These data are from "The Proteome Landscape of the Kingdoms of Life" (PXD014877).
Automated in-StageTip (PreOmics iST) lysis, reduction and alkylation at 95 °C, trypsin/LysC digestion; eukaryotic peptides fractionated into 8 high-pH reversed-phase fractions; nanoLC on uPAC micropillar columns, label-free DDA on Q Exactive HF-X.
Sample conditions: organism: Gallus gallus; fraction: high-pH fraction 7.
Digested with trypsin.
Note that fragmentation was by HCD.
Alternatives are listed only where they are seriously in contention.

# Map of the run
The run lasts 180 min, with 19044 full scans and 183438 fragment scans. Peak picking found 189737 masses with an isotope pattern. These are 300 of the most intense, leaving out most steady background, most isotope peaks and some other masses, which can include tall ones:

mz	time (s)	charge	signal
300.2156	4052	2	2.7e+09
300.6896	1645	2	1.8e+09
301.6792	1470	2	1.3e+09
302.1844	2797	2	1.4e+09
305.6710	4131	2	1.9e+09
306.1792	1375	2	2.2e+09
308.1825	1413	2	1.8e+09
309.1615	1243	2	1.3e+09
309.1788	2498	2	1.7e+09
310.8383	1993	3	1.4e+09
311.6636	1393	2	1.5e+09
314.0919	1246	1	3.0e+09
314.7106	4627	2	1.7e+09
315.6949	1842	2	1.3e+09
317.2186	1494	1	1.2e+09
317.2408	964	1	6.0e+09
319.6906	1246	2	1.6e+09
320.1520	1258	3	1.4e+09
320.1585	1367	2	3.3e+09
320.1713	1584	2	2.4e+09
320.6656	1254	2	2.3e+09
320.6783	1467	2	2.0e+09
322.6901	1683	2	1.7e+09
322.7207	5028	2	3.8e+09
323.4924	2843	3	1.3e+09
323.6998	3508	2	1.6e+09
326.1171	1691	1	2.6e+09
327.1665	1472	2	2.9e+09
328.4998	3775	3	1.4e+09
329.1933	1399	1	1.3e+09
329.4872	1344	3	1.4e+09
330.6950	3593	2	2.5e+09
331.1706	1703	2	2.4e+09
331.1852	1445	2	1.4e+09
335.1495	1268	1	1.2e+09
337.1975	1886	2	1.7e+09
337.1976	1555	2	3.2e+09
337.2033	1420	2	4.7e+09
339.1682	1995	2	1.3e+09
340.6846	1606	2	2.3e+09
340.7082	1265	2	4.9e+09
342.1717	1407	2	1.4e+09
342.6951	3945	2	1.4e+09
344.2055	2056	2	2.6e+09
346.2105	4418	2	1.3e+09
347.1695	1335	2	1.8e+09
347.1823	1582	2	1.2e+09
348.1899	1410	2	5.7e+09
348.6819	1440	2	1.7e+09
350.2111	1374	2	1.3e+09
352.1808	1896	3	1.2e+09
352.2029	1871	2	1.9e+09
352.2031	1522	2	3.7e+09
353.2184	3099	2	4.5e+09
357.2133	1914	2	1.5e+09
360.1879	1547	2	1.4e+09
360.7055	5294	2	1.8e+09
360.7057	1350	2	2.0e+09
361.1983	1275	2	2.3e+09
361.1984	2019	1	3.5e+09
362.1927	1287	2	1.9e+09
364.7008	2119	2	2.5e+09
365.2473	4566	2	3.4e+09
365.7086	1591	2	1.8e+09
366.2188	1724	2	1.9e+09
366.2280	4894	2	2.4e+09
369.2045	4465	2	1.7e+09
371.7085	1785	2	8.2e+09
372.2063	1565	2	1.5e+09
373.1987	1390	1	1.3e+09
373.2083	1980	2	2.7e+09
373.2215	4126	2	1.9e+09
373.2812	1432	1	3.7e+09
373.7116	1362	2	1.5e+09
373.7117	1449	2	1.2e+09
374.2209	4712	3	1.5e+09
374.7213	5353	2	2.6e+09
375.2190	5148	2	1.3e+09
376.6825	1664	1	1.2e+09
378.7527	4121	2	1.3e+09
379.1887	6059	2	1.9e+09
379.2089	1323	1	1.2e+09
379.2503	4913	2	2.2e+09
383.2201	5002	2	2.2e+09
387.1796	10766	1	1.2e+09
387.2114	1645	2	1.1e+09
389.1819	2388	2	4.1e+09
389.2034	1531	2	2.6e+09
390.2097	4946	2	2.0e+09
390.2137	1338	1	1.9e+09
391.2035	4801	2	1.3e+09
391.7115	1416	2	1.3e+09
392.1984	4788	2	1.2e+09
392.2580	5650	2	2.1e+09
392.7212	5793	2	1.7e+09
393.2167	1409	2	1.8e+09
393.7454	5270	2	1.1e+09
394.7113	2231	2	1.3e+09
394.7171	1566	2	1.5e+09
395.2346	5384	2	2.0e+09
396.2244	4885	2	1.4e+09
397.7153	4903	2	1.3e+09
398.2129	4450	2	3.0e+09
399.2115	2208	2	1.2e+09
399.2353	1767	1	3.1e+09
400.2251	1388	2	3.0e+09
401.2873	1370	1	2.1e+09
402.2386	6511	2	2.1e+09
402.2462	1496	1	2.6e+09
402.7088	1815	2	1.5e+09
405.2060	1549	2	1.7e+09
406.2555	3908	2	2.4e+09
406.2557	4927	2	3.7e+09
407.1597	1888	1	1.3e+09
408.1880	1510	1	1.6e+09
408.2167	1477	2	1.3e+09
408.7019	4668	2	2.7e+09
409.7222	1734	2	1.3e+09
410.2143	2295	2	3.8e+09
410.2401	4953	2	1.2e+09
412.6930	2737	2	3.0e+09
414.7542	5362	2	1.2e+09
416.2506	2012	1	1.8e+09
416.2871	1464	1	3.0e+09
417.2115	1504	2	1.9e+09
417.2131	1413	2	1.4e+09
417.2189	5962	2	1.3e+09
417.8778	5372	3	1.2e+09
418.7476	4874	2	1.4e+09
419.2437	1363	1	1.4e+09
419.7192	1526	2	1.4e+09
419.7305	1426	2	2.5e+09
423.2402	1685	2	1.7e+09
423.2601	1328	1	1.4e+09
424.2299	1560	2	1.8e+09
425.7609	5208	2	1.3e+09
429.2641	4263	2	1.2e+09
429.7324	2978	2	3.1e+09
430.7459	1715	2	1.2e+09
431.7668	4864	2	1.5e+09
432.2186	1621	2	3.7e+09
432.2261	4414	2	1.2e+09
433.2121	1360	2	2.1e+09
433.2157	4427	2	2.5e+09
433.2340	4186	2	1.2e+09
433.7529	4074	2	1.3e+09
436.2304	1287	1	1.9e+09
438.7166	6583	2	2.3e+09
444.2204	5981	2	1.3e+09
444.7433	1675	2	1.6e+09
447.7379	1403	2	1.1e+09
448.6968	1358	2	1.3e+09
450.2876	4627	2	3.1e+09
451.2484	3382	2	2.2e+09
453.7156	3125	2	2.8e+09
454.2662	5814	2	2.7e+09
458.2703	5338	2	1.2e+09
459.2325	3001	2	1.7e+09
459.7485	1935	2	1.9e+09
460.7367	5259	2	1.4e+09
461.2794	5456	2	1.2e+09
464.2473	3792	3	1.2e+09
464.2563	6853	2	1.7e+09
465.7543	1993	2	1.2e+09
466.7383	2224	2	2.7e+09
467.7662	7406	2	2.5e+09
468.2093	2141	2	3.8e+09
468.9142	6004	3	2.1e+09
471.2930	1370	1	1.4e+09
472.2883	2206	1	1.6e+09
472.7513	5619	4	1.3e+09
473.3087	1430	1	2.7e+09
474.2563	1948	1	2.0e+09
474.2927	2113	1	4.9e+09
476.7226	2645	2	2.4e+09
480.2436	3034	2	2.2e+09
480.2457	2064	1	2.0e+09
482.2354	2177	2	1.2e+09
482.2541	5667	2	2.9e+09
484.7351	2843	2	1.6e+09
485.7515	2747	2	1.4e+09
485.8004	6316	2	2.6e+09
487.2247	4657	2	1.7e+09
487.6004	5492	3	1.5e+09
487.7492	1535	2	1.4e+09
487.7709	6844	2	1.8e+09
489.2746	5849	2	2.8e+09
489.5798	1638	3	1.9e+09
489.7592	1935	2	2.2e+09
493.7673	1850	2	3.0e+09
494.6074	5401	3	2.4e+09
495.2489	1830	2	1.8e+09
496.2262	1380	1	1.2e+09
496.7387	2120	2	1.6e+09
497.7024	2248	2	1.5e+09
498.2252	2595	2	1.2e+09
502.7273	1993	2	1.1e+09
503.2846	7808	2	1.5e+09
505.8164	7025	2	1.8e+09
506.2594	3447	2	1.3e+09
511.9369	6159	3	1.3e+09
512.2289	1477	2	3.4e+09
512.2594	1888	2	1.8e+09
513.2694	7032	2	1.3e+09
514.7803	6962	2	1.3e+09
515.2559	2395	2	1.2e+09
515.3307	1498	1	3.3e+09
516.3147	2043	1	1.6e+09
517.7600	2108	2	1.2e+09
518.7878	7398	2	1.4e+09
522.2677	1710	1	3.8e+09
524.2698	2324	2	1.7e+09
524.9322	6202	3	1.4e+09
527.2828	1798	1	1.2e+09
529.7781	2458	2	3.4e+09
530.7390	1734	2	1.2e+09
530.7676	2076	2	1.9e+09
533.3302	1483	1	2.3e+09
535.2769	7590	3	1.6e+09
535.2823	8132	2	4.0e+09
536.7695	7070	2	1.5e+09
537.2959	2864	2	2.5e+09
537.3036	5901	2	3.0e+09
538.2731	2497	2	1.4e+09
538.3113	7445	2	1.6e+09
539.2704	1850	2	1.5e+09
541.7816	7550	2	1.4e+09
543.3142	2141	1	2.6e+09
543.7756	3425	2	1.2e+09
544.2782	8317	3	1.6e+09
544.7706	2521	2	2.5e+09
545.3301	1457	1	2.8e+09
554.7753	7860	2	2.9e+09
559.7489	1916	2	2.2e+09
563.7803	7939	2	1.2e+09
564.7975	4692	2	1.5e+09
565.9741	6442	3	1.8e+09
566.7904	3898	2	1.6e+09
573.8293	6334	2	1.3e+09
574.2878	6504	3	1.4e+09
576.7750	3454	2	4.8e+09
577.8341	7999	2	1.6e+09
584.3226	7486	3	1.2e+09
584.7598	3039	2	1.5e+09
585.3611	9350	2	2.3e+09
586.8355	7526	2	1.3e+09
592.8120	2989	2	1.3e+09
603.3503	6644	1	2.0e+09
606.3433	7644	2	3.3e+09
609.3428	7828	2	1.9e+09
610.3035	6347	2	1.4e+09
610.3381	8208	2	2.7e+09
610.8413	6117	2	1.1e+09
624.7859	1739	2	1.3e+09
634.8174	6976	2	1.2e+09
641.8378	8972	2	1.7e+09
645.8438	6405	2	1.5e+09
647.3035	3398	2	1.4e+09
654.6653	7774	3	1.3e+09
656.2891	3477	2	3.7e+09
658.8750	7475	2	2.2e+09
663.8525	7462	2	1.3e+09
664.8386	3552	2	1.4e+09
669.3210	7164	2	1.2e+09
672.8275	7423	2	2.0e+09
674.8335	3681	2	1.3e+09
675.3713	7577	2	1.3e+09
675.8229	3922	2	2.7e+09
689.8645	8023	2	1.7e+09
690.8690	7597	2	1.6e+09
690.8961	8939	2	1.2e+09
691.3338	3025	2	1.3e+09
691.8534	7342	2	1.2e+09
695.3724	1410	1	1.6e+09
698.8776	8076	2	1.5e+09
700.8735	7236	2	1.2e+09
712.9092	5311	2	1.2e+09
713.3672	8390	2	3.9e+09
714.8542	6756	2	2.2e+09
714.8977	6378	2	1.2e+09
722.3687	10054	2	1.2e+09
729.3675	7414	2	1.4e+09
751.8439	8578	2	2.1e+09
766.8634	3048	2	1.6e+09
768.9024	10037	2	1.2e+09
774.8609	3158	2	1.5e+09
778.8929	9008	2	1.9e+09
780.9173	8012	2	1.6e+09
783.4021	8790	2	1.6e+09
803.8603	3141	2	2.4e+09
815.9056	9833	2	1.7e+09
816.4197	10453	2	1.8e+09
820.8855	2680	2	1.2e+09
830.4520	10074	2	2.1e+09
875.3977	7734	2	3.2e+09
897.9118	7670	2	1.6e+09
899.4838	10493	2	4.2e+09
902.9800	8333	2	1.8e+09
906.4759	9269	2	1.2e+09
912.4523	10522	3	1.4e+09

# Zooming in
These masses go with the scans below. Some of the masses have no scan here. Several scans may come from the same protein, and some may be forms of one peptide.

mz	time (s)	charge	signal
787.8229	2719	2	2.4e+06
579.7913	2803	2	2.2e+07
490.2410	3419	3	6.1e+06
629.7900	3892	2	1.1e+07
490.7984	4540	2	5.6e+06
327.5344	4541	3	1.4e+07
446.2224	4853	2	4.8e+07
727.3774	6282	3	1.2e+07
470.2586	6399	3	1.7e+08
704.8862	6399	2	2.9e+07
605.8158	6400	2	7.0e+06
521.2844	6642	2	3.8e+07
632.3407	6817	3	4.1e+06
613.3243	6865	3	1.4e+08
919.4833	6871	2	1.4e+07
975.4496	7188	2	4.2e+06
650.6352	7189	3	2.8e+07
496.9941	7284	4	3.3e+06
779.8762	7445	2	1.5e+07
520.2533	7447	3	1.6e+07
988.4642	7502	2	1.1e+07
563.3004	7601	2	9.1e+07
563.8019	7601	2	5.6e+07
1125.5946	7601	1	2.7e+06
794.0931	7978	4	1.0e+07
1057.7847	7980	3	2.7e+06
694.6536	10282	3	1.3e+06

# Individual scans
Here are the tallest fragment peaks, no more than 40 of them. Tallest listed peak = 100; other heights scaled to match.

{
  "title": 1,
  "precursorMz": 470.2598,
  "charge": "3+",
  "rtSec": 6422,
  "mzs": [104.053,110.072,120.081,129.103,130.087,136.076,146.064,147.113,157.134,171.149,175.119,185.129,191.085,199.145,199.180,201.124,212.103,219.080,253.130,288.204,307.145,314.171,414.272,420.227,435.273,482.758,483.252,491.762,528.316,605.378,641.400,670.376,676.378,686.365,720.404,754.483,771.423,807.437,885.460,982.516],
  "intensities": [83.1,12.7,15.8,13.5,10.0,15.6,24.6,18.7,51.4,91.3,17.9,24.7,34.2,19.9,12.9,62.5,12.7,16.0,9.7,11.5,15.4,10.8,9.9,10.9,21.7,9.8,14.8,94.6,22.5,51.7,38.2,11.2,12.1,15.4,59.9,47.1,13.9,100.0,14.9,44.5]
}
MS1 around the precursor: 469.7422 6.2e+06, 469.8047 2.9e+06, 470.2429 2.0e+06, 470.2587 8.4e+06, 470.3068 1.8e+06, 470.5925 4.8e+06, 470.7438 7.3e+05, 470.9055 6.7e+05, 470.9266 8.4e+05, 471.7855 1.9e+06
Call: VVDLPNTHLLC(+57.02)K, probability 99%
Annotated peaks: 110.072 (imm H), 129.103 (y1-H2O), 130.087 (y1-NH3), 147.113 (y1), 171.149 (a2), 199.145 (b2), 307.145 (y2), 314.171 (b3), 420.227 (y3), 482.758 (y8-H2O++), 483.252 (y8-NH3++), 491.762 (y8++), 670.376 (y5), 676.378 (int. PNTHLL), 771.423 (y6), 885.460 (y7), 982.516 (y8)

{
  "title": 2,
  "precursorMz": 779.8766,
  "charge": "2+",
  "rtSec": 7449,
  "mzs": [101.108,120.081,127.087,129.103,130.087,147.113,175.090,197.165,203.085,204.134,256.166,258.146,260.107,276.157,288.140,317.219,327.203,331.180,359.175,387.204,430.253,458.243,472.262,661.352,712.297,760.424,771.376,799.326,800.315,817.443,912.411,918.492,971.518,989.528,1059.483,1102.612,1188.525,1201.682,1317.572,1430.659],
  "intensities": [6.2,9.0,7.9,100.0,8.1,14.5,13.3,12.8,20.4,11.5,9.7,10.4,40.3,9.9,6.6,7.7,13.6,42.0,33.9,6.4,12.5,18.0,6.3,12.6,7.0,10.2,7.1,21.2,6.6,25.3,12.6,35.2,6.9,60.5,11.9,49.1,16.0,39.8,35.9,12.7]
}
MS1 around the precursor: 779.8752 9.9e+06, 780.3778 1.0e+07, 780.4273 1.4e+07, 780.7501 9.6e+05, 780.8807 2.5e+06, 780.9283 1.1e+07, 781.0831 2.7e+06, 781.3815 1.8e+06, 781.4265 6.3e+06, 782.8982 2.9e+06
Call: KIEEFLSC(+57.02)FEEK, probability 99%
Annotated peaks: 101.108 (a1), 120.081 (imm F), 129.103 (y1-H2O), 130.087 (y1-NH3), 147.113 (y1), 258.146 (y2-H2O), 276.157 (y2), 712.297 (y5), 760.424 (b6), 799.326 (y6), 912.411 (y7), 1059.483 (y8), 1188.525 (y9), 1317.572 (y10), 1430.659 (y11)
Another precursor seems to contribute: AMGVVIATGVNTEIGK (2+, m/z 780.43): 203.085 (b2), 204.134 (y2), 260.107 (b3), 317.219 (y3), 359.175 (b4), 458.243 (b5), 661.352 (y6), 817.443 (y8), 918.492 (y9), 989.528 (y10), 1102.612 (y11), 1201.682 (y12)

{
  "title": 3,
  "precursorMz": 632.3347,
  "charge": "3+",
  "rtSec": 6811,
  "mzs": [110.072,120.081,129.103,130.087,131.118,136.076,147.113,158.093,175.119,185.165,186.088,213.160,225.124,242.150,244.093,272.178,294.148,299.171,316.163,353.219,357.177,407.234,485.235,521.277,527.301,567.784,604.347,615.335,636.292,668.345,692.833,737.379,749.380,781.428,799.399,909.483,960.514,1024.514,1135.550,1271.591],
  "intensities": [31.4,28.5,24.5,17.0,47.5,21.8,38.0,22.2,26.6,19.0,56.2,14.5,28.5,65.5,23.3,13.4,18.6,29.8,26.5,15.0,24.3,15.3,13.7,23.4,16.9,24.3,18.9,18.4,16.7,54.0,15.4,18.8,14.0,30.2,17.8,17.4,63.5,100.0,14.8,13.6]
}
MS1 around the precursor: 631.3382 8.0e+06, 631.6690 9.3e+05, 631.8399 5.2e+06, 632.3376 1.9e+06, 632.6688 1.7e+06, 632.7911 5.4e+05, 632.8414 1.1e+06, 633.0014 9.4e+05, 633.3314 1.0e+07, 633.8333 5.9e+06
Call: ANLVLLSAANEGQC(+57.02)H(+57.02)LK, probability 35%
Annotated peaks: 110.072 (imm H), 129.103 (y1-H2O), 130.087 (y1-NH3), 147.113 (y1), 158.093 (a2), 186.088 (b2), 299.171 (b3), 636.292 (y11++), 692.833 (y12++), 749.380 (y13++), 799.399 (y6), 1271.591 (y11)

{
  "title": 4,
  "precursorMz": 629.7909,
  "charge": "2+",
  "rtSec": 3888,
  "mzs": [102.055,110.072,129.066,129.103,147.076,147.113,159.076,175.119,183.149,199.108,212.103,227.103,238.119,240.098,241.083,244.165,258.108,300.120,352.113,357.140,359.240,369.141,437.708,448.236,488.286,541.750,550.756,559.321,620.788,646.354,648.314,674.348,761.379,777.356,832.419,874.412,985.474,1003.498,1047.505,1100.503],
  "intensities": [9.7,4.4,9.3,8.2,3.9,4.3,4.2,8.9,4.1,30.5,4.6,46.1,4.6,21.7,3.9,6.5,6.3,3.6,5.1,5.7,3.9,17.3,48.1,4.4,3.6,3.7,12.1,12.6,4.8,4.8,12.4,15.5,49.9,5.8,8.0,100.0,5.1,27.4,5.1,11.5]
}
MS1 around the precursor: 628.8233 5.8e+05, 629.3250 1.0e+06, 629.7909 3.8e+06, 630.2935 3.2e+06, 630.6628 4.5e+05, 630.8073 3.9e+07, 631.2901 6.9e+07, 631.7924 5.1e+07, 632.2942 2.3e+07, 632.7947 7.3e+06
Call: GTPEPEAELC(+57.02)R, probability 99%
Annotated peaks: 102.055 (imm E), 159.076 (b2), 175.119 (y1), 238.119 (b3-H2O), 437.708 (y7++), 448.236 (y3), 541.750 (y9-H2O++), 550.756 (y9++), 620.788 (parent-H2O++), 648.314 (y5), 777.356 (y6), 874.412 (y7), 1100.503 (y9)

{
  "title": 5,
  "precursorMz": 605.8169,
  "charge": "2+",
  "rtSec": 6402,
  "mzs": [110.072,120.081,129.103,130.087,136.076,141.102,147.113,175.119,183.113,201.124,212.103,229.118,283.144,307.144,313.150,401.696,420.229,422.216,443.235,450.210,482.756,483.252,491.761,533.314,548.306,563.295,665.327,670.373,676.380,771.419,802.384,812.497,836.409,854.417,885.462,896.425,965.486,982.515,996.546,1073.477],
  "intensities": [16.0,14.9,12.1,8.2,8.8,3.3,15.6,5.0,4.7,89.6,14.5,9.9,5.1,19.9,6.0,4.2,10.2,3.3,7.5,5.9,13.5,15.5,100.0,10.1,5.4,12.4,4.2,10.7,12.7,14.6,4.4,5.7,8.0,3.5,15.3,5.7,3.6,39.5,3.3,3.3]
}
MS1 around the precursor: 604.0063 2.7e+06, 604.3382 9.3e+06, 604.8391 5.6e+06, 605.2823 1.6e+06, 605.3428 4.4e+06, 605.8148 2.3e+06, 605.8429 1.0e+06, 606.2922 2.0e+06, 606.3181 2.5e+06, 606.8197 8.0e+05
Compared with scan 1, this peptide measures about 198.14 Da lighter. The two peak together, so the shorter may have broken off the longer in the ion source. The peaks in common include scan 1's y1, y2, y3, y5, y6, y7, y8 and y8++.
Call: DLPNTHLLC(+57.02)K, probability 99%
Annotated peaks: 110.072 (imm H), 129.103 (y1-H2O), 130.087 (y1-NH3), 147.113 (y1), 201.124 (a2), 212.103 (int. PN), 229.118 (b2), 307.144 (y2), 313.150 (int. PNT), 420.229 (y3), 443.235 (y7++), 450.210 (int. PNTH), 482.756 (y8-H2O++), 483.252 (y8-NH3++), 491.761 (y8++), 533.314 (y4), 548.306 (y9++), 563.295 (int. PNTHL), 670.373 (y5), 676.380 (int. PNTHLL), 771.419 (y6), 885.462 (y7), 965.486 (y8-NH3), 982.515 (y8)

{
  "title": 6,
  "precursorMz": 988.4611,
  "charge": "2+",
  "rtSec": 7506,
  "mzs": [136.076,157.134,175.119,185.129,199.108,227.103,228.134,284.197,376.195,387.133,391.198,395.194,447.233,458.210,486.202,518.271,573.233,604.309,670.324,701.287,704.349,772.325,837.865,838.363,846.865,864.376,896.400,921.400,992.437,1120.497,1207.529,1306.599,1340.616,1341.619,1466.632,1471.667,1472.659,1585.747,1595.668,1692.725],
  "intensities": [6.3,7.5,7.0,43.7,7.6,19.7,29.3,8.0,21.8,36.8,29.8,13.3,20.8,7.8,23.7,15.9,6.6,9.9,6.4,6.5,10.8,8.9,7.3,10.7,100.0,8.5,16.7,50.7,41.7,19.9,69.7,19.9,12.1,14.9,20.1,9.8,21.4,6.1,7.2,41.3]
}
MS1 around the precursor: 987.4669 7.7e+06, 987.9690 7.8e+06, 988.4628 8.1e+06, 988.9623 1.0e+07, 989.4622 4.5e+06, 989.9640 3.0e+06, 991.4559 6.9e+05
Call: LAVPEC(+57.02)VSQAGC(+57.02)WAAGGSR, probability 99%
Annotated peaks: 157.134 (a2), 175.119 (y1), 185.129 (b2), 199.108 (int. PE-CO), 227.103 (int. PE), 284.197 (b3), 376.195 (y4), 387.133 (int. PEC(+57.02)), 447.233 (y5), 486.202 (int. VPEC(+57.02)), 518.271 (y6), 573.233 (int. PEC(+57.02)VS), 670.324 (b6), 704.349 (y7), 837.865 (y16-H2O++), 838.363 (y16-H2O++ isotope), 846.865 (y16++), 864.376 (y8), 896.400 (y17++), 921.400 (y9), 992.437 (y10), 1120.497 (y11), 1207.529 (y12), 1306.599 (y13), 1466.632 (y14), 1595.668 (y15), 1692.725 (y16)

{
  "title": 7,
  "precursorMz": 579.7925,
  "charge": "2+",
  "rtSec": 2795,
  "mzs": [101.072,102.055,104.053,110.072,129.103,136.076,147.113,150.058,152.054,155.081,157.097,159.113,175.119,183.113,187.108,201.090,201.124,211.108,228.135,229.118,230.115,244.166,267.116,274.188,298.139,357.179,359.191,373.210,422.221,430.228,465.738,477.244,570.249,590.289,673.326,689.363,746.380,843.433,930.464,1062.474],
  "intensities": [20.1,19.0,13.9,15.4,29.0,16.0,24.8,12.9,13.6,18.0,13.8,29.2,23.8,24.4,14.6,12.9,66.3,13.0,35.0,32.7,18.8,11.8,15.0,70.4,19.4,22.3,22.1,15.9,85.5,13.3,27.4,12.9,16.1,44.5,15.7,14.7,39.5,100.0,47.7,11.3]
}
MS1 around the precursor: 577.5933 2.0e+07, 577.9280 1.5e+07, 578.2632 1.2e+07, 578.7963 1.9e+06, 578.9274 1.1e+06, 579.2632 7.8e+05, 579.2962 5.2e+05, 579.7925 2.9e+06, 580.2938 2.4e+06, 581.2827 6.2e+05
Call: EVSPGVNSDVR, probability 98%
Annotated peaks: 102.055 (a1), 129.103 (int. GV-CO), 155.081 (int. PG), 157.097 (int. GV), 159.113 (int. VS-CO), 175.119 (y1), 187.108 (int. VS), 201.124 (a2), 211.108 (b2-H2O), 229.118 (b2), 274.188 (y2), 298.139 (b3-H2O), 422.221 (y8++), 465.738 (y9++), 570.249 (int. PGVNSD), 590.289 (y5), 689.363 (y6), 746.380 (y7), 843.433 (y8), 930.464 (y9)

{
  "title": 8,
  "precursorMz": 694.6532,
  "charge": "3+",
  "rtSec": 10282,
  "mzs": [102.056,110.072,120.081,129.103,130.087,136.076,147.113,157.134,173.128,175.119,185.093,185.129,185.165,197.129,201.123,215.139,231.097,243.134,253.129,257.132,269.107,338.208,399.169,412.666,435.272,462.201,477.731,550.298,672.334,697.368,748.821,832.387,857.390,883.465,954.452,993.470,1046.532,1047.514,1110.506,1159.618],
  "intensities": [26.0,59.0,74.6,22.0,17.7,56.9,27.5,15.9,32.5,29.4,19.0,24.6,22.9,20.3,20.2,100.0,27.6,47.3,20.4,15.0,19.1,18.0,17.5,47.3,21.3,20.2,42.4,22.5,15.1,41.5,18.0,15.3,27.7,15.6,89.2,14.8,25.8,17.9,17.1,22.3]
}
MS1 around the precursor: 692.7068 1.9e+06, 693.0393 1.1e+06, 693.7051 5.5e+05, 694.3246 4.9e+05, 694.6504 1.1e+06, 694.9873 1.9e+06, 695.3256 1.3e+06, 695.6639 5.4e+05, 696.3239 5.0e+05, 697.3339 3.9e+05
Call: ELLVMHM(+15.99)EEPC(+57.02)FDFLR, probability 95%
Annotated peaks: 102.056 (a1), 110.072 (imm H), 120.081 (imm F), 175.119 (y1), 215.139 (a2), 243.134 (b2), 269.107 (int. MH), 338.208 (b3-H2O), 435.272 (y3), 477.731 (y7++), 550.298 (y4), 697.368 (y5), 748.821 (y11++), 954.452 (y7), 1110.506 (b9-H2O)

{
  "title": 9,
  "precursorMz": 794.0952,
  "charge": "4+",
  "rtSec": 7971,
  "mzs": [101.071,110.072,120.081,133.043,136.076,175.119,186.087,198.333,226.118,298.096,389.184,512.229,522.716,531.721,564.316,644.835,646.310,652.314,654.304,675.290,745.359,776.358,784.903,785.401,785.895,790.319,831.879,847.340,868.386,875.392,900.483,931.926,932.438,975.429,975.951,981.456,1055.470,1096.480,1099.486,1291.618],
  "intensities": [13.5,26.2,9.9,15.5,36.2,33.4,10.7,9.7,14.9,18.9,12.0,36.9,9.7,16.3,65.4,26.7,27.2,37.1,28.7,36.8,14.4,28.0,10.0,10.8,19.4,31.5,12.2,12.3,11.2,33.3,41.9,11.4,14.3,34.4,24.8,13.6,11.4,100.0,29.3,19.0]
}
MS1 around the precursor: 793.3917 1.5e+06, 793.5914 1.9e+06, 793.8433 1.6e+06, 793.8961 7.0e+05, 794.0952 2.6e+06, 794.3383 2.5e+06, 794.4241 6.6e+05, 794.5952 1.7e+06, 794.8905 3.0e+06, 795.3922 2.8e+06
Call: HC(+57.02)TLYDGQSC(+57.02)SLSGVC(+57.02)HIPMSEPFC(+57.02)TK with an M+2 precursor, probability 90%
Annotated peaks: 101.071 (imm Q), 110.072 (imm H), 120.081 (imm F), 133.043 (imm C(cam)), 136.076 (imm Y), 186.087 (int. GQ), 298.096 (b2), 512.229 (b4), 522.716 (b9-H2O++), 531.721 (b9++), 652.314 (y5), 675.290 (b5), 790.319 (b6), 831.879 (y14++), 847.340 (b7), 868.386 (y7), 875.392 (y15++), 931.926 (y16++), 1055.470 (y18++), 1096.480 (y9)

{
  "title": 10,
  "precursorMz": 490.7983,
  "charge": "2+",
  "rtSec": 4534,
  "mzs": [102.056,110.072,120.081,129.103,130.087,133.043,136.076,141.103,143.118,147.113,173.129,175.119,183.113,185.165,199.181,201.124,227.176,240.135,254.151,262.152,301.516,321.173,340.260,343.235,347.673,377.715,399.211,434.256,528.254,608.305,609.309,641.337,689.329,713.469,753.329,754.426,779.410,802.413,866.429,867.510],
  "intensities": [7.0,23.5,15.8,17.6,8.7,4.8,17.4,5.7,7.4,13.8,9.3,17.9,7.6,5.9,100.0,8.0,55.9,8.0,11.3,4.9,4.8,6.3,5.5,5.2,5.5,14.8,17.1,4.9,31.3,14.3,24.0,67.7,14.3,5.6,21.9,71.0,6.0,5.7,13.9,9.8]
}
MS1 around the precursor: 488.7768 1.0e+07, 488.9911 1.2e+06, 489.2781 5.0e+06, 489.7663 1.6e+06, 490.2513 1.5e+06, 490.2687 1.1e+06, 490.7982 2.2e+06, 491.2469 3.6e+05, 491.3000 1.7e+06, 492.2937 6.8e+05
Call: LLILEHSR, probability 99%
Annotated peaks: 102.056 (imm E), 110.072 (imm H), 175.119 (y1), 199.181 (a2), 227.176 (b2), 262.152 (y2), 321.173 (y5++), 340.260 (b3), 377.715 (y6++), 399.211 (y3), 434.256 (y7++), 528.254 (y4), 641.337 (y5), 754.426 (y6), 867.510 (y7)

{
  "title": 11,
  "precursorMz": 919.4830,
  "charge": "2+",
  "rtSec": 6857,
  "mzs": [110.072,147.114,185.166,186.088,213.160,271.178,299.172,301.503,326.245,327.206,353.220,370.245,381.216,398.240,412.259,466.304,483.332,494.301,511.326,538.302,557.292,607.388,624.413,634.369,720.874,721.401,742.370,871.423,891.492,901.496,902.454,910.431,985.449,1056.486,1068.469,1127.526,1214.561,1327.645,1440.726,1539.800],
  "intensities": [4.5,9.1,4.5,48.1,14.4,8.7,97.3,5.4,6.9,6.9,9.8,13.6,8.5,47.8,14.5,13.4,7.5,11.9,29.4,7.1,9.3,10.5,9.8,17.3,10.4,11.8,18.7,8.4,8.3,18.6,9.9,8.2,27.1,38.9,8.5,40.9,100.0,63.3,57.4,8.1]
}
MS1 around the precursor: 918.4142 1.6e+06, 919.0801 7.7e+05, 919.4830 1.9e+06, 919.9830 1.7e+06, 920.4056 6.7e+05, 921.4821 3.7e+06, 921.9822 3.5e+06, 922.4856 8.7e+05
Call: ANLVLLSAANEGQC(+57.02)HLK, probability 99%
Annotated peaks: 110.072 (imm H), 147.114 (y1), 185.166 (int. LV-CO), 186.088 (b2), 213.160 (int. LV), 271.178 (a3), 299.172 (b3), 326.245 (int. LVL), 327.206 (int. NLV), 370.245 (a4), 381.216 (b4-NH3), 398.240 (b4), 483.332 (a5), 494.301 (b5-NH3), 511.326 (b5), 557.292 (y4), 607.388 (b6-NH3), 624.413 (b6), 720.874 (y13++), 742.370 (y6), 871.423 (y7), 985.449 (y8), 1056.486 (y9), 1127.526 (y10), 1214.561 (y11), 1327.645 (y12), 1440.726 (y13), 1539.800 (y14)

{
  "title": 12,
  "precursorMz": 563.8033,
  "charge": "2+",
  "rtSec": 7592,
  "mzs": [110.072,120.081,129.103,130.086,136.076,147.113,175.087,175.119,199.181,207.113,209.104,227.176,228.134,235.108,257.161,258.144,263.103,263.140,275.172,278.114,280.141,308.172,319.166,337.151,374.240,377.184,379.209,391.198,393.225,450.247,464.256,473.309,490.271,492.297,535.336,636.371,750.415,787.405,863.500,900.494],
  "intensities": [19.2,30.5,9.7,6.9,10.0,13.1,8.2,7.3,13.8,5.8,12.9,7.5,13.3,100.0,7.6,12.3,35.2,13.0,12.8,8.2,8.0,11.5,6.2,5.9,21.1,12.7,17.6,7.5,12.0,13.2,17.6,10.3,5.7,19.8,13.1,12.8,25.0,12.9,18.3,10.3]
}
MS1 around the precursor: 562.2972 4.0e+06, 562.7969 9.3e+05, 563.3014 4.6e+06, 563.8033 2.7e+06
Call: DFLNYVVQK with an M+1 precursor, probability 99%
Annotated peaks: 120.081 (imm F), 129.103 (y1-H2O), 130.086 (y1-NH3), 136.076 (imm Y), 147.113 (y1), 228.134 (int. LN), 235.108 (a2), 257.161 (y2-H2O), 258.144 (y2-NH3), 263.103 (b2), 263.140 (int. YV), 275.172 (y2), 278.114 (int. NY), 374.240 (y3), 377.184 (int. NYV), 391.198 (int. LNY), 473.309 (y4), 636.371 (y5), 750.415 (y6), 863.500 (y7)

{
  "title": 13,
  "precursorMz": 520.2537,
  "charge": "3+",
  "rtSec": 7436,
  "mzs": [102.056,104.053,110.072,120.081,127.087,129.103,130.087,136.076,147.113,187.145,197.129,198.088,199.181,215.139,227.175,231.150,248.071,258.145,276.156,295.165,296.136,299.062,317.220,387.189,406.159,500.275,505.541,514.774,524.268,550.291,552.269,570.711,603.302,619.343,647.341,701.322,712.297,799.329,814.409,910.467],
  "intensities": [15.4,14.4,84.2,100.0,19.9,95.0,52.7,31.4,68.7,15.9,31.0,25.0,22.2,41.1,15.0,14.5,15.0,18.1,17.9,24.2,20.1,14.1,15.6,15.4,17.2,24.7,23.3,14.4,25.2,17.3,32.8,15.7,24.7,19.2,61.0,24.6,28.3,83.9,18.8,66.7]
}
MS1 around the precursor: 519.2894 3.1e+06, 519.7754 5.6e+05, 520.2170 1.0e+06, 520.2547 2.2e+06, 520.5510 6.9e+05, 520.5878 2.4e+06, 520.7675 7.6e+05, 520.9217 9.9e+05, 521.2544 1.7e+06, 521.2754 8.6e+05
Same neutral mass as scan 2, at another charge and at about the same time. Shared peaks include that scan's y1, y2, y5 and y6.
Call: KIEEFLSC(+57.02)FEEK, probability 99%
Annotated peaks: 102.056 (imm E), 120.081 (imm F), 129.103 (y1-H2O), 130.087 (y1-NH3), 147.113 (y1), 258.145 (y2-H2O), 276.156 (y2), 387.189 (y3-H2O), 406.159 (int. EEF), 500.275 (b4), 552.269 (y4), 619.343 (a5), 647.341 (b5), 712.297 (y5), 799.329 (y6)

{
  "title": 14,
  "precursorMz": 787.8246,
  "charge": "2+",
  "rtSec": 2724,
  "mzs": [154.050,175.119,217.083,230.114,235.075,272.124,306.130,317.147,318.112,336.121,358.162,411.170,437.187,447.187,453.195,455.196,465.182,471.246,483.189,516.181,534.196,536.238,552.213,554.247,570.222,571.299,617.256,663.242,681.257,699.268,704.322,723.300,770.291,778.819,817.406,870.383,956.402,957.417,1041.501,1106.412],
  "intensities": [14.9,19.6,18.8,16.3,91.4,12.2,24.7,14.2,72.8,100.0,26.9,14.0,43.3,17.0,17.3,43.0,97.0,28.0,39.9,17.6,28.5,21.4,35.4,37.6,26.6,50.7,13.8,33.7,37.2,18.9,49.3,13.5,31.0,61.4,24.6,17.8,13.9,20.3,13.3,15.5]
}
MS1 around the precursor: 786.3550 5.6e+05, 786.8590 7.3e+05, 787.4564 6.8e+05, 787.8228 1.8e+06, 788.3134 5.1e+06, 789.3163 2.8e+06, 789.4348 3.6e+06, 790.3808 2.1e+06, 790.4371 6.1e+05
Call: EC(+57.02)EDSHLGEEVDR, probability 80%
Annotated peaks: 175.119 (y1), 704.322 (y6), 723.300 (y12++), 778.819 (parent-H2O++), 817.406 (y7), 1041.501 (y9)

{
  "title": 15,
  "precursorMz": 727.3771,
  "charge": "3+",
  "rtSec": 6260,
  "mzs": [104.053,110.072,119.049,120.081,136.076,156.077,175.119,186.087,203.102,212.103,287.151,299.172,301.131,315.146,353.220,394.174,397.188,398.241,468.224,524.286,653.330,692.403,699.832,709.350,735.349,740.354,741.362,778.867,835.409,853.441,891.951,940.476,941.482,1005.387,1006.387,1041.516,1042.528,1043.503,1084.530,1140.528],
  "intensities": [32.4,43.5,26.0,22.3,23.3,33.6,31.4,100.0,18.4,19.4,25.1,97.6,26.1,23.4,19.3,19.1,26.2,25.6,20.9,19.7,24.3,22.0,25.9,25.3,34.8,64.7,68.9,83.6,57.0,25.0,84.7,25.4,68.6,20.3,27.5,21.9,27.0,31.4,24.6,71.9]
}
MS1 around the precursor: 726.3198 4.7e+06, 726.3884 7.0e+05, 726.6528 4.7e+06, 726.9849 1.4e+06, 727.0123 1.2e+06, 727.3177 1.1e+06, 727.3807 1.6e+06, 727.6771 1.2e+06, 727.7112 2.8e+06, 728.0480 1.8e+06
Call: ANLVLLSAANEGQC(+57.02)HLK(+57.02)ER, probability 45%; ANLVLLSAANEGQC(+57.02)H(+57.02)LKER, probability 20%; ANLVLLSAANEGQC(+57.02)HLKE(+57.02)R, probability 5%
Annotated peaks, taking the likeliest candidate: 110.072 (imm H), 175.119 (y1), 186.087 (b2), 299.172 (b3), 398.241 (b4), 699.832 (y11++), 735.349 (y12++), 778.867 (y13++), 835.409 (y14++), 891.951 (y15++), 941.482 (y16++), 1084.530 (y8)

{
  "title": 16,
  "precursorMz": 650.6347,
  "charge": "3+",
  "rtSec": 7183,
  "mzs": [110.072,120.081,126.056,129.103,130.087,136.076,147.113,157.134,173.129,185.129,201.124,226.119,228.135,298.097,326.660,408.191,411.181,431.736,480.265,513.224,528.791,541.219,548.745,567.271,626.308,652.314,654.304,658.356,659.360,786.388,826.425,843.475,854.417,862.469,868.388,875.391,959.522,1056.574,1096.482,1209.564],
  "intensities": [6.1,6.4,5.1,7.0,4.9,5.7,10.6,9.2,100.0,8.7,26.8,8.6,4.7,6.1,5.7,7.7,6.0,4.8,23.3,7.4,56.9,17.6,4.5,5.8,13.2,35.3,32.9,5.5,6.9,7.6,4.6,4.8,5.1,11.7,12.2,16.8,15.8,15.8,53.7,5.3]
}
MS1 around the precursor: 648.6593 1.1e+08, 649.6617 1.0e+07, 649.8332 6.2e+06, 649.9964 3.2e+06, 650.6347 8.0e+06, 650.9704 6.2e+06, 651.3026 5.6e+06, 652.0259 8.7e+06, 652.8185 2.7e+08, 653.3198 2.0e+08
Call: SLSGVC(+57.02)HIPMSEPFC(+57.02)TK, probability 90%
Annotated peaks: 110.072 (imm H), 120.081 (imm F), 129.103 (y1-H2O), 130.087 (y1-NH3), 147.113 (y1), 173.129 (a2), 201.124 (b2), 298.097 (int. C(+57.02)H), 326.660 (y5++), 408.191 (y3), 411.181 (int. C(+57.02)HI), 548.745 (y9++), 652.314 (y5), 826.425 (a8), 854.417 (b8), 868.388 (y7), 875.391 (y15++), 1096.482 (y9), 1209.564 (y10)

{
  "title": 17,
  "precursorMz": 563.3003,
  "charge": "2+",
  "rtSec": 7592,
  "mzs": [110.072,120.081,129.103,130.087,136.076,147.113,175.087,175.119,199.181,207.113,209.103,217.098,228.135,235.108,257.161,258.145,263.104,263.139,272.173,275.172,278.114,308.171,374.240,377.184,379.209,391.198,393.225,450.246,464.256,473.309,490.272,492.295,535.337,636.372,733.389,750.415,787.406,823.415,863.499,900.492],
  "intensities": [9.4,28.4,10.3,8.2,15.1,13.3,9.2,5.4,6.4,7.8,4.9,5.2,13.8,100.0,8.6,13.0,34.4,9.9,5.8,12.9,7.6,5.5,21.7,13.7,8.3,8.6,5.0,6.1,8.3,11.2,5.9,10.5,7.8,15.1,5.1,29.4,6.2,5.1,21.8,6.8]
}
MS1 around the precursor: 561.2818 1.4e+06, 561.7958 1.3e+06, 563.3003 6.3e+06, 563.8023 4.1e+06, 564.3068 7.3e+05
Call: DFLNYVVQK, probability 99%
Annotated peaks: 120.081 (imm F), 129.103 (y1-H2O), 130.087 (y1-NH3), 136.076 (imm Y), 147.113 (y1), 228.135 (int. LN), 235.108 (a2), 257.161 (y2-H2O), 258.145 (y2-NH3), 263.104 (b2), 263.139 (int. YV), 275.172 (y2), 278.114 (int. NY), 374.240 (y3), 377.184 (int. NYV), 391.198 (int. LNY), 473.309 (y4), 636.372 (y5), 733.389 (y6-NH3), 750.415 (y6), 863.499 (y7)

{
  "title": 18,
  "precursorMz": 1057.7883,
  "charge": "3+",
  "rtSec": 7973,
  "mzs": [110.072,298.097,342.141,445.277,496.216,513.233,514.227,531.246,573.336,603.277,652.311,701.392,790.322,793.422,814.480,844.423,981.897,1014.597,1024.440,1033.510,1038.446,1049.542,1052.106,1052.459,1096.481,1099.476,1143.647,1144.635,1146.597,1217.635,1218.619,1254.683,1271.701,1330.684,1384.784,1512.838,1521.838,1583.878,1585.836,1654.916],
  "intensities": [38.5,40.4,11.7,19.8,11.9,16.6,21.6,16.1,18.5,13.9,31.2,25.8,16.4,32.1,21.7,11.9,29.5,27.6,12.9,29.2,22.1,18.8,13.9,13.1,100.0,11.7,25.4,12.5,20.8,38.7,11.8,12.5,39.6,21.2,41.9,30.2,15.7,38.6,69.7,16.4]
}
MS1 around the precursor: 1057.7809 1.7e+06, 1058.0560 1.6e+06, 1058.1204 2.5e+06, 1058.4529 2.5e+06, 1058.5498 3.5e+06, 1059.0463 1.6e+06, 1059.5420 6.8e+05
Call: HC(+57.02)TLYDGQSC(+57.02)SLSGVC(+57.02)HIPMSEPFC(+57.02)TK, probability 60%
Annotated peaks: 110.072 (imm H), 298.097 (b2), 652.311 (y5), 790.322 (b6), 981.897 (b17++), 1038.446 (b18++), 1052.106 (parent-NH3+++), 1096.481 (y9)
Another precursor seems to contribute: NSSATAAQLQESLLQQGLQK (2+, m/z 1058.06): 445.277 (y4), 573.336 (y5), 603.277 (b7), 701.392 (y6), 814.480 (y7), 844.423 (b9), 1014.597 (y9), 1271.701 (y11), 1384.784 (y12), 1512.838 (y13), 1583.878 (y14), 1654.916 (y15)

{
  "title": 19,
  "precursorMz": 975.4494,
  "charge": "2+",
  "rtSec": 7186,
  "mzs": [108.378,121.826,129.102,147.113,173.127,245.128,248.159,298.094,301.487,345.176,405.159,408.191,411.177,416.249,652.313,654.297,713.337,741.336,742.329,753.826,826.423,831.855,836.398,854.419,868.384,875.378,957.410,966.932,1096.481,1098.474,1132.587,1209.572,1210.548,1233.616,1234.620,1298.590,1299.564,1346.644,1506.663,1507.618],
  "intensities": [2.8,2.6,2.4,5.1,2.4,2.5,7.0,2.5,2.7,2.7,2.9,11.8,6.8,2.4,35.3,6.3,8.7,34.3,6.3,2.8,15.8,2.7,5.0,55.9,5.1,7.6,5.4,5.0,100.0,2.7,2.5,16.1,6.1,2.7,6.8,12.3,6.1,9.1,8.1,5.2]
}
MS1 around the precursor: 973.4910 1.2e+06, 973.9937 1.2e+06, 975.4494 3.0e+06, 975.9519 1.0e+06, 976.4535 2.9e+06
The same neutral mass as scan 16, in a different charge state and at about the same time. The peaks in common include that scan's b8, y1, y3, y5, y7, y9 and y10.
Call: SLSGVC(+57.02)HIPMSEPFC(+57.02)TK, probability 99%
Annotated peaks: 129.102 (y1-H2O), 147.113 (y1), 173.127 (a2), 245.128 (int. PF), 248.159 (y2), 298.094 (int. C(+57.02)H), 345.176 (b4), 405.159 (int. PFC(+57.02)), 408.191 (y3), 652.313 (y5), 713.337 (a7), 741.336 (b7), 753.826 (y12++), 826.423 (a8), 836.398 (b8-H2O), 854.419 (b8), 868.384 (y7), 966.932 (parent-NH3++), 1096.481 (y9), 1209.572 (y10), 1298.590 (b12), 1506.663 (y12)

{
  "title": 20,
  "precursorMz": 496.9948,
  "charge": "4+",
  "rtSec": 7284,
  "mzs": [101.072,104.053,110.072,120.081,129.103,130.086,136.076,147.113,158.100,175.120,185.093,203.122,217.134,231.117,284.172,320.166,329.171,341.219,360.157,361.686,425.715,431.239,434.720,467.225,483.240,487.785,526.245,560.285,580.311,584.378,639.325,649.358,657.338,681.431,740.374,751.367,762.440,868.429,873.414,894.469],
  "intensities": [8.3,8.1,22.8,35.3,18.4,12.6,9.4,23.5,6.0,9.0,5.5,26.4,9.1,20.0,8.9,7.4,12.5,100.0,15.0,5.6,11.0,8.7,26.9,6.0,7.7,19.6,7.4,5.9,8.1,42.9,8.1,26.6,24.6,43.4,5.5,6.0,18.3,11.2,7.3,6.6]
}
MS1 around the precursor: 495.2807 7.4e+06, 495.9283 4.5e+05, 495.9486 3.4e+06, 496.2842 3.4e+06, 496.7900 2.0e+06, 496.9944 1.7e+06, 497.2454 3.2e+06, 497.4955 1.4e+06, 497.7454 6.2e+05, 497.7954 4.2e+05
Call: PSFGHLTQPFDTPEFHK, probability 99%
Annotated peaks: 101.072 (imm Q), 110.072 (imm H), 120.081 (imm F), 129.103 (y1-H2O), 130.086 (y1-NH3), 147.113 (y1), 185.093 (b2), 284.172 (y2), 320.166 (b6++), 329.171 (y5++), 360.157 (int. PFD), 361.686 (b7-H2O++), 425.715 (b8-H2O++), 431.239 (y3), 434.720 (b8++), 483.240 (b9++), 526.245 (b5), 560.285 (y4), 639.325 (b6), 657.338 (y5), 740.374 (b7), 868.429 (b8), 873.414 (y7)

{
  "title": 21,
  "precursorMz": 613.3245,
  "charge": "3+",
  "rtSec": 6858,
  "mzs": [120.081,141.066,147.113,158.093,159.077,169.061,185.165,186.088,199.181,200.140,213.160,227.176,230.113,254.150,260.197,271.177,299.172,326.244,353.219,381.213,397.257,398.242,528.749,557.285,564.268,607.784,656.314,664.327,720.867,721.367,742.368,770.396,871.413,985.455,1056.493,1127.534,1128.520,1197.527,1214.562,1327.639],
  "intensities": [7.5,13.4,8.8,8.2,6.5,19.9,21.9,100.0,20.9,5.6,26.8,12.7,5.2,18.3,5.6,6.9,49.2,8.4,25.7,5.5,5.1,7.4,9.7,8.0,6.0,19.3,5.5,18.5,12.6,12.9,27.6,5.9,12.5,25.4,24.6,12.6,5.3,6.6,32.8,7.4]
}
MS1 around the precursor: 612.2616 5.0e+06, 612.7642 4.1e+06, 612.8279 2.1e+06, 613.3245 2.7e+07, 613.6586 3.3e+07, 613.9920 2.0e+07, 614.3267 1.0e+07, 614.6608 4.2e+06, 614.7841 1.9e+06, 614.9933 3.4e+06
The same neutral mass as scan 11, in a different charge state and at about the same time. Recurring here: that scan's y6, y7, y8, y9, y10, y11, y12 and y13++.
Call: ANLVLLSAANEGQC(+57.02)HLK, probability 99%
Annotated peaks: 141.066 (int. SA-H2O), 147.113 (y1), 158.093 (a2), 159.077 (int. SA), 169.061 (b2-NH3), 185.165 (int. LV-CO), 186.088 (b2), 199.181 (int. LL-CO), 213.160 (int. LV), 227.176 (int. LL), 230.113 (int. SAA), 260.197 (y2), 271.177 (a3), 299.172 (b3), 326.244 (int. LVL), 381.213 (b4-NH3), 397.257 (y3), 398.242 (b4), 528.749 (y9++), 557.285 (y4), 564.268 (y10++), 607.784 (y11++), 664.327 (y12++), 720.867 (y13++), 721.367 (y13++ isotope), 742.368 (y6), 770.396 (y14++), 871.413 (y7), 985.455 (y8), 1056.493 (y9), 1127.534 (y10), 1197.527 (y11-NH3), 1214.562 (y11), 1327.639 (y12)

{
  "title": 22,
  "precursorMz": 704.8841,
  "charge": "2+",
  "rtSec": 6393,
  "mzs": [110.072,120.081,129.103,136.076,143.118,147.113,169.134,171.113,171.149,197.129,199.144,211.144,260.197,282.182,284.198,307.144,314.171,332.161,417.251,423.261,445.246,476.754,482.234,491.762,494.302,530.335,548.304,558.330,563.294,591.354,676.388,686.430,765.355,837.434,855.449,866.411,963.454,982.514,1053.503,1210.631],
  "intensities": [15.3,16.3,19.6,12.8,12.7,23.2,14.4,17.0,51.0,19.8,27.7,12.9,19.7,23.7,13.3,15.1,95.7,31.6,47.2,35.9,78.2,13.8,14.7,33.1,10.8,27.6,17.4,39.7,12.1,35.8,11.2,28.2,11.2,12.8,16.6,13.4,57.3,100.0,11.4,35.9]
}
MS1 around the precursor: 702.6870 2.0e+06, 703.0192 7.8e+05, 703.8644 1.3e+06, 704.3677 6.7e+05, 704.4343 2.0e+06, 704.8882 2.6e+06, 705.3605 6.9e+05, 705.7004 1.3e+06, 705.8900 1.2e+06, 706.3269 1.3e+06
Same neutral mass as scan 1, in a different charge state and at about the same time. The peaks in common include scan 1's b2, b3, y1, y2, y8 and y8++.
Call: VVDLPNTHLLC(+57.02)K, probability 90%
Annotated peaks: 110.072 (imm H), 129.103 (y1-H2O), 147.113 (y1), 171.149 (a2), 199.144 (b2), 307.144 (y2), 314.171 (b3), 491.762 (y8++), 548.304 (y9++), 563.294 (int. PNTHL), 982.514 (y8), 1210.631 (y10)

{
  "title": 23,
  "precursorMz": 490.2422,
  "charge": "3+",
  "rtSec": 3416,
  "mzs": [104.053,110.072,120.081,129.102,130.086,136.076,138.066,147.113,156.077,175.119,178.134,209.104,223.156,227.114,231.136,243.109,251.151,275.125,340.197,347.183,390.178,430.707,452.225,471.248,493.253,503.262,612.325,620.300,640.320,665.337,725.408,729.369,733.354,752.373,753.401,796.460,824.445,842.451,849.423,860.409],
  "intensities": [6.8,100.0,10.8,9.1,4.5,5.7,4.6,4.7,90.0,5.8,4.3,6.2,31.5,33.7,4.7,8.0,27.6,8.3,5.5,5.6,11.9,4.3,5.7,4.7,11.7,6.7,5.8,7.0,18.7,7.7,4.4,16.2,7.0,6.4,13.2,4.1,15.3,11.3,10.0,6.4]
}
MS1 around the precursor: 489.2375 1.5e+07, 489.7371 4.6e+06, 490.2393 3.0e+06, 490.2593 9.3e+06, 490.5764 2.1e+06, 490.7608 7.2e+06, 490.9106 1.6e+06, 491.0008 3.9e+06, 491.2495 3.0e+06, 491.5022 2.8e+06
Call: HHTIMPSNVNYR, probability 99%
Annotated peaks: 104.053 (imm M), 110.072 (imm H), 136.076 (imm Y), 138.066 (b2++), 175.119 (y1), 275.125 (b2), 452.225 (y3), 471.248 (b4-H2O), 620.300 (b5), 665.337 (y5), 752.373 (y6), 849.423 (y7)

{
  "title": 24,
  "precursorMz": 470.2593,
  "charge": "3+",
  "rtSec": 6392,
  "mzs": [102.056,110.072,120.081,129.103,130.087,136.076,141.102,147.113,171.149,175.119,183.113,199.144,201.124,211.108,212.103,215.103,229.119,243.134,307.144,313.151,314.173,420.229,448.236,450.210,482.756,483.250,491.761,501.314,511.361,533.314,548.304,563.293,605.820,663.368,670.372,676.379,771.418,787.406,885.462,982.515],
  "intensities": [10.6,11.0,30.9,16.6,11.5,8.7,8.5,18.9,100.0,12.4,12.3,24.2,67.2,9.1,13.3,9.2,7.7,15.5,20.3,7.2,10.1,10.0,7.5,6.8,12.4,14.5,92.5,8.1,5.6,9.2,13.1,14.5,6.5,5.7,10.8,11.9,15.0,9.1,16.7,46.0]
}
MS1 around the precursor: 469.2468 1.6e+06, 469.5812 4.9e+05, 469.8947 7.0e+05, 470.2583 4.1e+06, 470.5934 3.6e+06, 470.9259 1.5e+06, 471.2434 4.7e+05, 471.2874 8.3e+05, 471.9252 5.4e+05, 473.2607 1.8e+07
Same precursor as scan 1. Shared peaks include that scan's y1, y2, y3, y5, y6, y7, y8 and y8++.
Call: VVDLPNTHLLC(+57.02)K, probability 99%
Annotated peaks: 110.072 (imm H), 129.103 (y1-H2O), 130.087 (y1-NH3), 147.113 (y1), 171.149 (a2), 199.144 (b2), 201.124 (int. DL-CO), 212.103 (int. PN), 215.103 (int. VD), 229.119 (int. DL), 307.144 (y2), 313.151 (int. PNT), 314.173 (b3), 420.229 (y3), 450.210 (int. PNTH), 482.756 (y8-H2O++), 483.250 (y8-NH3++), 491.761 (y8++), 533.314 (y4), 548.304 (y9++), 563.293 (int. PNTHL), 605.820 (y10++), 670.372 (y5), 676.379 (int. PNTHLL), 771.418 (y6), 885.462 (y7), 982.515 (y8)

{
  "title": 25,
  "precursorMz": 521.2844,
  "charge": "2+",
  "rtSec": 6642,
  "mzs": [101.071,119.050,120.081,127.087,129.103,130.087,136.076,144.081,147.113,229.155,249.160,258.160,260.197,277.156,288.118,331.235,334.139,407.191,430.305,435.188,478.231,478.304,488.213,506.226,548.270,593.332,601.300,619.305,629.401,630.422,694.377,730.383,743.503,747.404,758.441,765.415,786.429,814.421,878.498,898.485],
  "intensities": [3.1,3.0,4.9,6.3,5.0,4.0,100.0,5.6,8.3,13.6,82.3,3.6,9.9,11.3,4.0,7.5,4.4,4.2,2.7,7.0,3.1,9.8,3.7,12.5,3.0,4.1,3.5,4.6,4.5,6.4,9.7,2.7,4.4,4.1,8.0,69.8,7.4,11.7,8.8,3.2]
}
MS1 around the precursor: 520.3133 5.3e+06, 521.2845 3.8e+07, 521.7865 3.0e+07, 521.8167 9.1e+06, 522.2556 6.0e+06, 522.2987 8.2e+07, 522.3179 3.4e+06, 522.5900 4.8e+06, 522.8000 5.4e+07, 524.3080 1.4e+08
Call: YIATDFALK, probability 99%
Annotated peaks: 120.081 (imm F), 129.103 (y1-H2O), 130.087 (y1-NH3), 136.076 (imm Y), 147.113 (y1), 249.160 (a2), 260.197 (y2), 277.156 (b2), 288.118 (int. ATD), 331.235 (y3), 334.139 (int. DFA), 435.188 (int. ATDF), 478.304 (y4), 593.332 (y5), 694.377 (y6), 747.404 (y7-H2O), 765.415 (y7), 878.498 (y8)

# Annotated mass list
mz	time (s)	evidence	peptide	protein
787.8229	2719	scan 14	EC(+57.02)EDSHLGEEVDR (uncertain)	NRDC, if the peptide is right
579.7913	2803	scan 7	EVSPGVNSDVR	SARM1
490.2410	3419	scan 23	HHTIMPSNVNYR	MTAP
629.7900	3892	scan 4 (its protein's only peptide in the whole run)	GTPEPEAELC(+57.02)R	Uncharacterized protein (A0A8V0YXK0) (rests on one peptide)
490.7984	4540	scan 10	LLILEHSR	NRDC
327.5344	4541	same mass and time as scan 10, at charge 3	LLILEHSR	NRDC
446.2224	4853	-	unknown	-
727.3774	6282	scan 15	ANLVLLSAANEGQC(+57.02)HLK(+57.02)ER (only a guess)	NRDC, if the peptide is right
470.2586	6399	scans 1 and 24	VVDLPNTHLLC(+57.02)K	NRDC
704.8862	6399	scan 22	VVDLPNTHLLC(+57.02)K	NRDC
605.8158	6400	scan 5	DLPNTHLLC(+57.02)K	NRDC
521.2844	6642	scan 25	YIATDFALK	NRDC
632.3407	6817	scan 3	ANLVLLSAANEGQC(+57.02)H(+57.02)LK (only a guess)	NRDC, if the peptide is right
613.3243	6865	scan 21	ANLVLLSAANEGQC(+57.02)HLK	NRDC
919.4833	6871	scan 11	ANLVLLSAANEGQC(+57.02)HLK	NRDC
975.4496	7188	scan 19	SLSGVC(+57.02)HIPMSEPFC(+57.02)TK	MTAP
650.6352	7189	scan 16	SLSGVC(+57.02)HIPMSEPFC(+57.02)TK	MTAP
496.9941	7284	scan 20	PSFGHLTQPFDTPEFHK	NRDC
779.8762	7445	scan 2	KIEEFLSC(+57.02)FEEK	NRDC
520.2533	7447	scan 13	KIEEFLSC(+57.02)FEEK	NRDC
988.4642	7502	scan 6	LAVPEC(+57.02)VSQAGC(+57.02)WAAGGSR	SARM1
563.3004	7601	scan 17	DFLNYVVQK	NRDC
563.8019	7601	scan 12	DFLNYVVQK with an M+1 precursor	NRDC
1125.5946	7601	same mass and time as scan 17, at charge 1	DFLNYVVQK	NRDC
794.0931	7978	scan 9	HC(+57.02)TLYDGQSC(+57.02)SLSGVC(+57.02)HIPMSEPFC(+57.02)TK with an M+2 precursor	MTAP
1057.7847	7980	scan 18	HC(+57.02)TLYDGQSC(+57.02)SLSGVC(+57.02)HIPMSEPFC(+57.02)TK (uncertain)	MTAP, if the peptide is right
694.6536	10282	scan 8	ELLVMHM(+15.99)EEPC(+57.02)FDFLR	NRDC

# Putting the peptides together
- Scans 1, 2, 5, 8, 10, 11, 12, 13, 17, 20, 21, 22, 24 and 25: 9 peptides of Nardilysin convertase (NRDC, F1NLC8). These scans cover residues 419-435, 615-631, 670-678, 826-833, 880-888, 904-915, 946-961 and 1002-1013 of its 1159 residues. Scans 3, 14 and 15 may belong here too.
- Scans 6 and 7: 2 peptides of NAD(+) hydrolase SARM1 (SARM1, A0A8V1AM40). These scans cover residues 26-44 and 48-58 of its 717 residues.
- Scans 9, 16, 19 and 23: 3 peptides of S-methyl-5'-thioadenosine phosphorylase (MTAP, A0A8V0X6U4). These scans cover residues 76-87 and 133-159 of its 295 residues. Scan 18 may belong here too.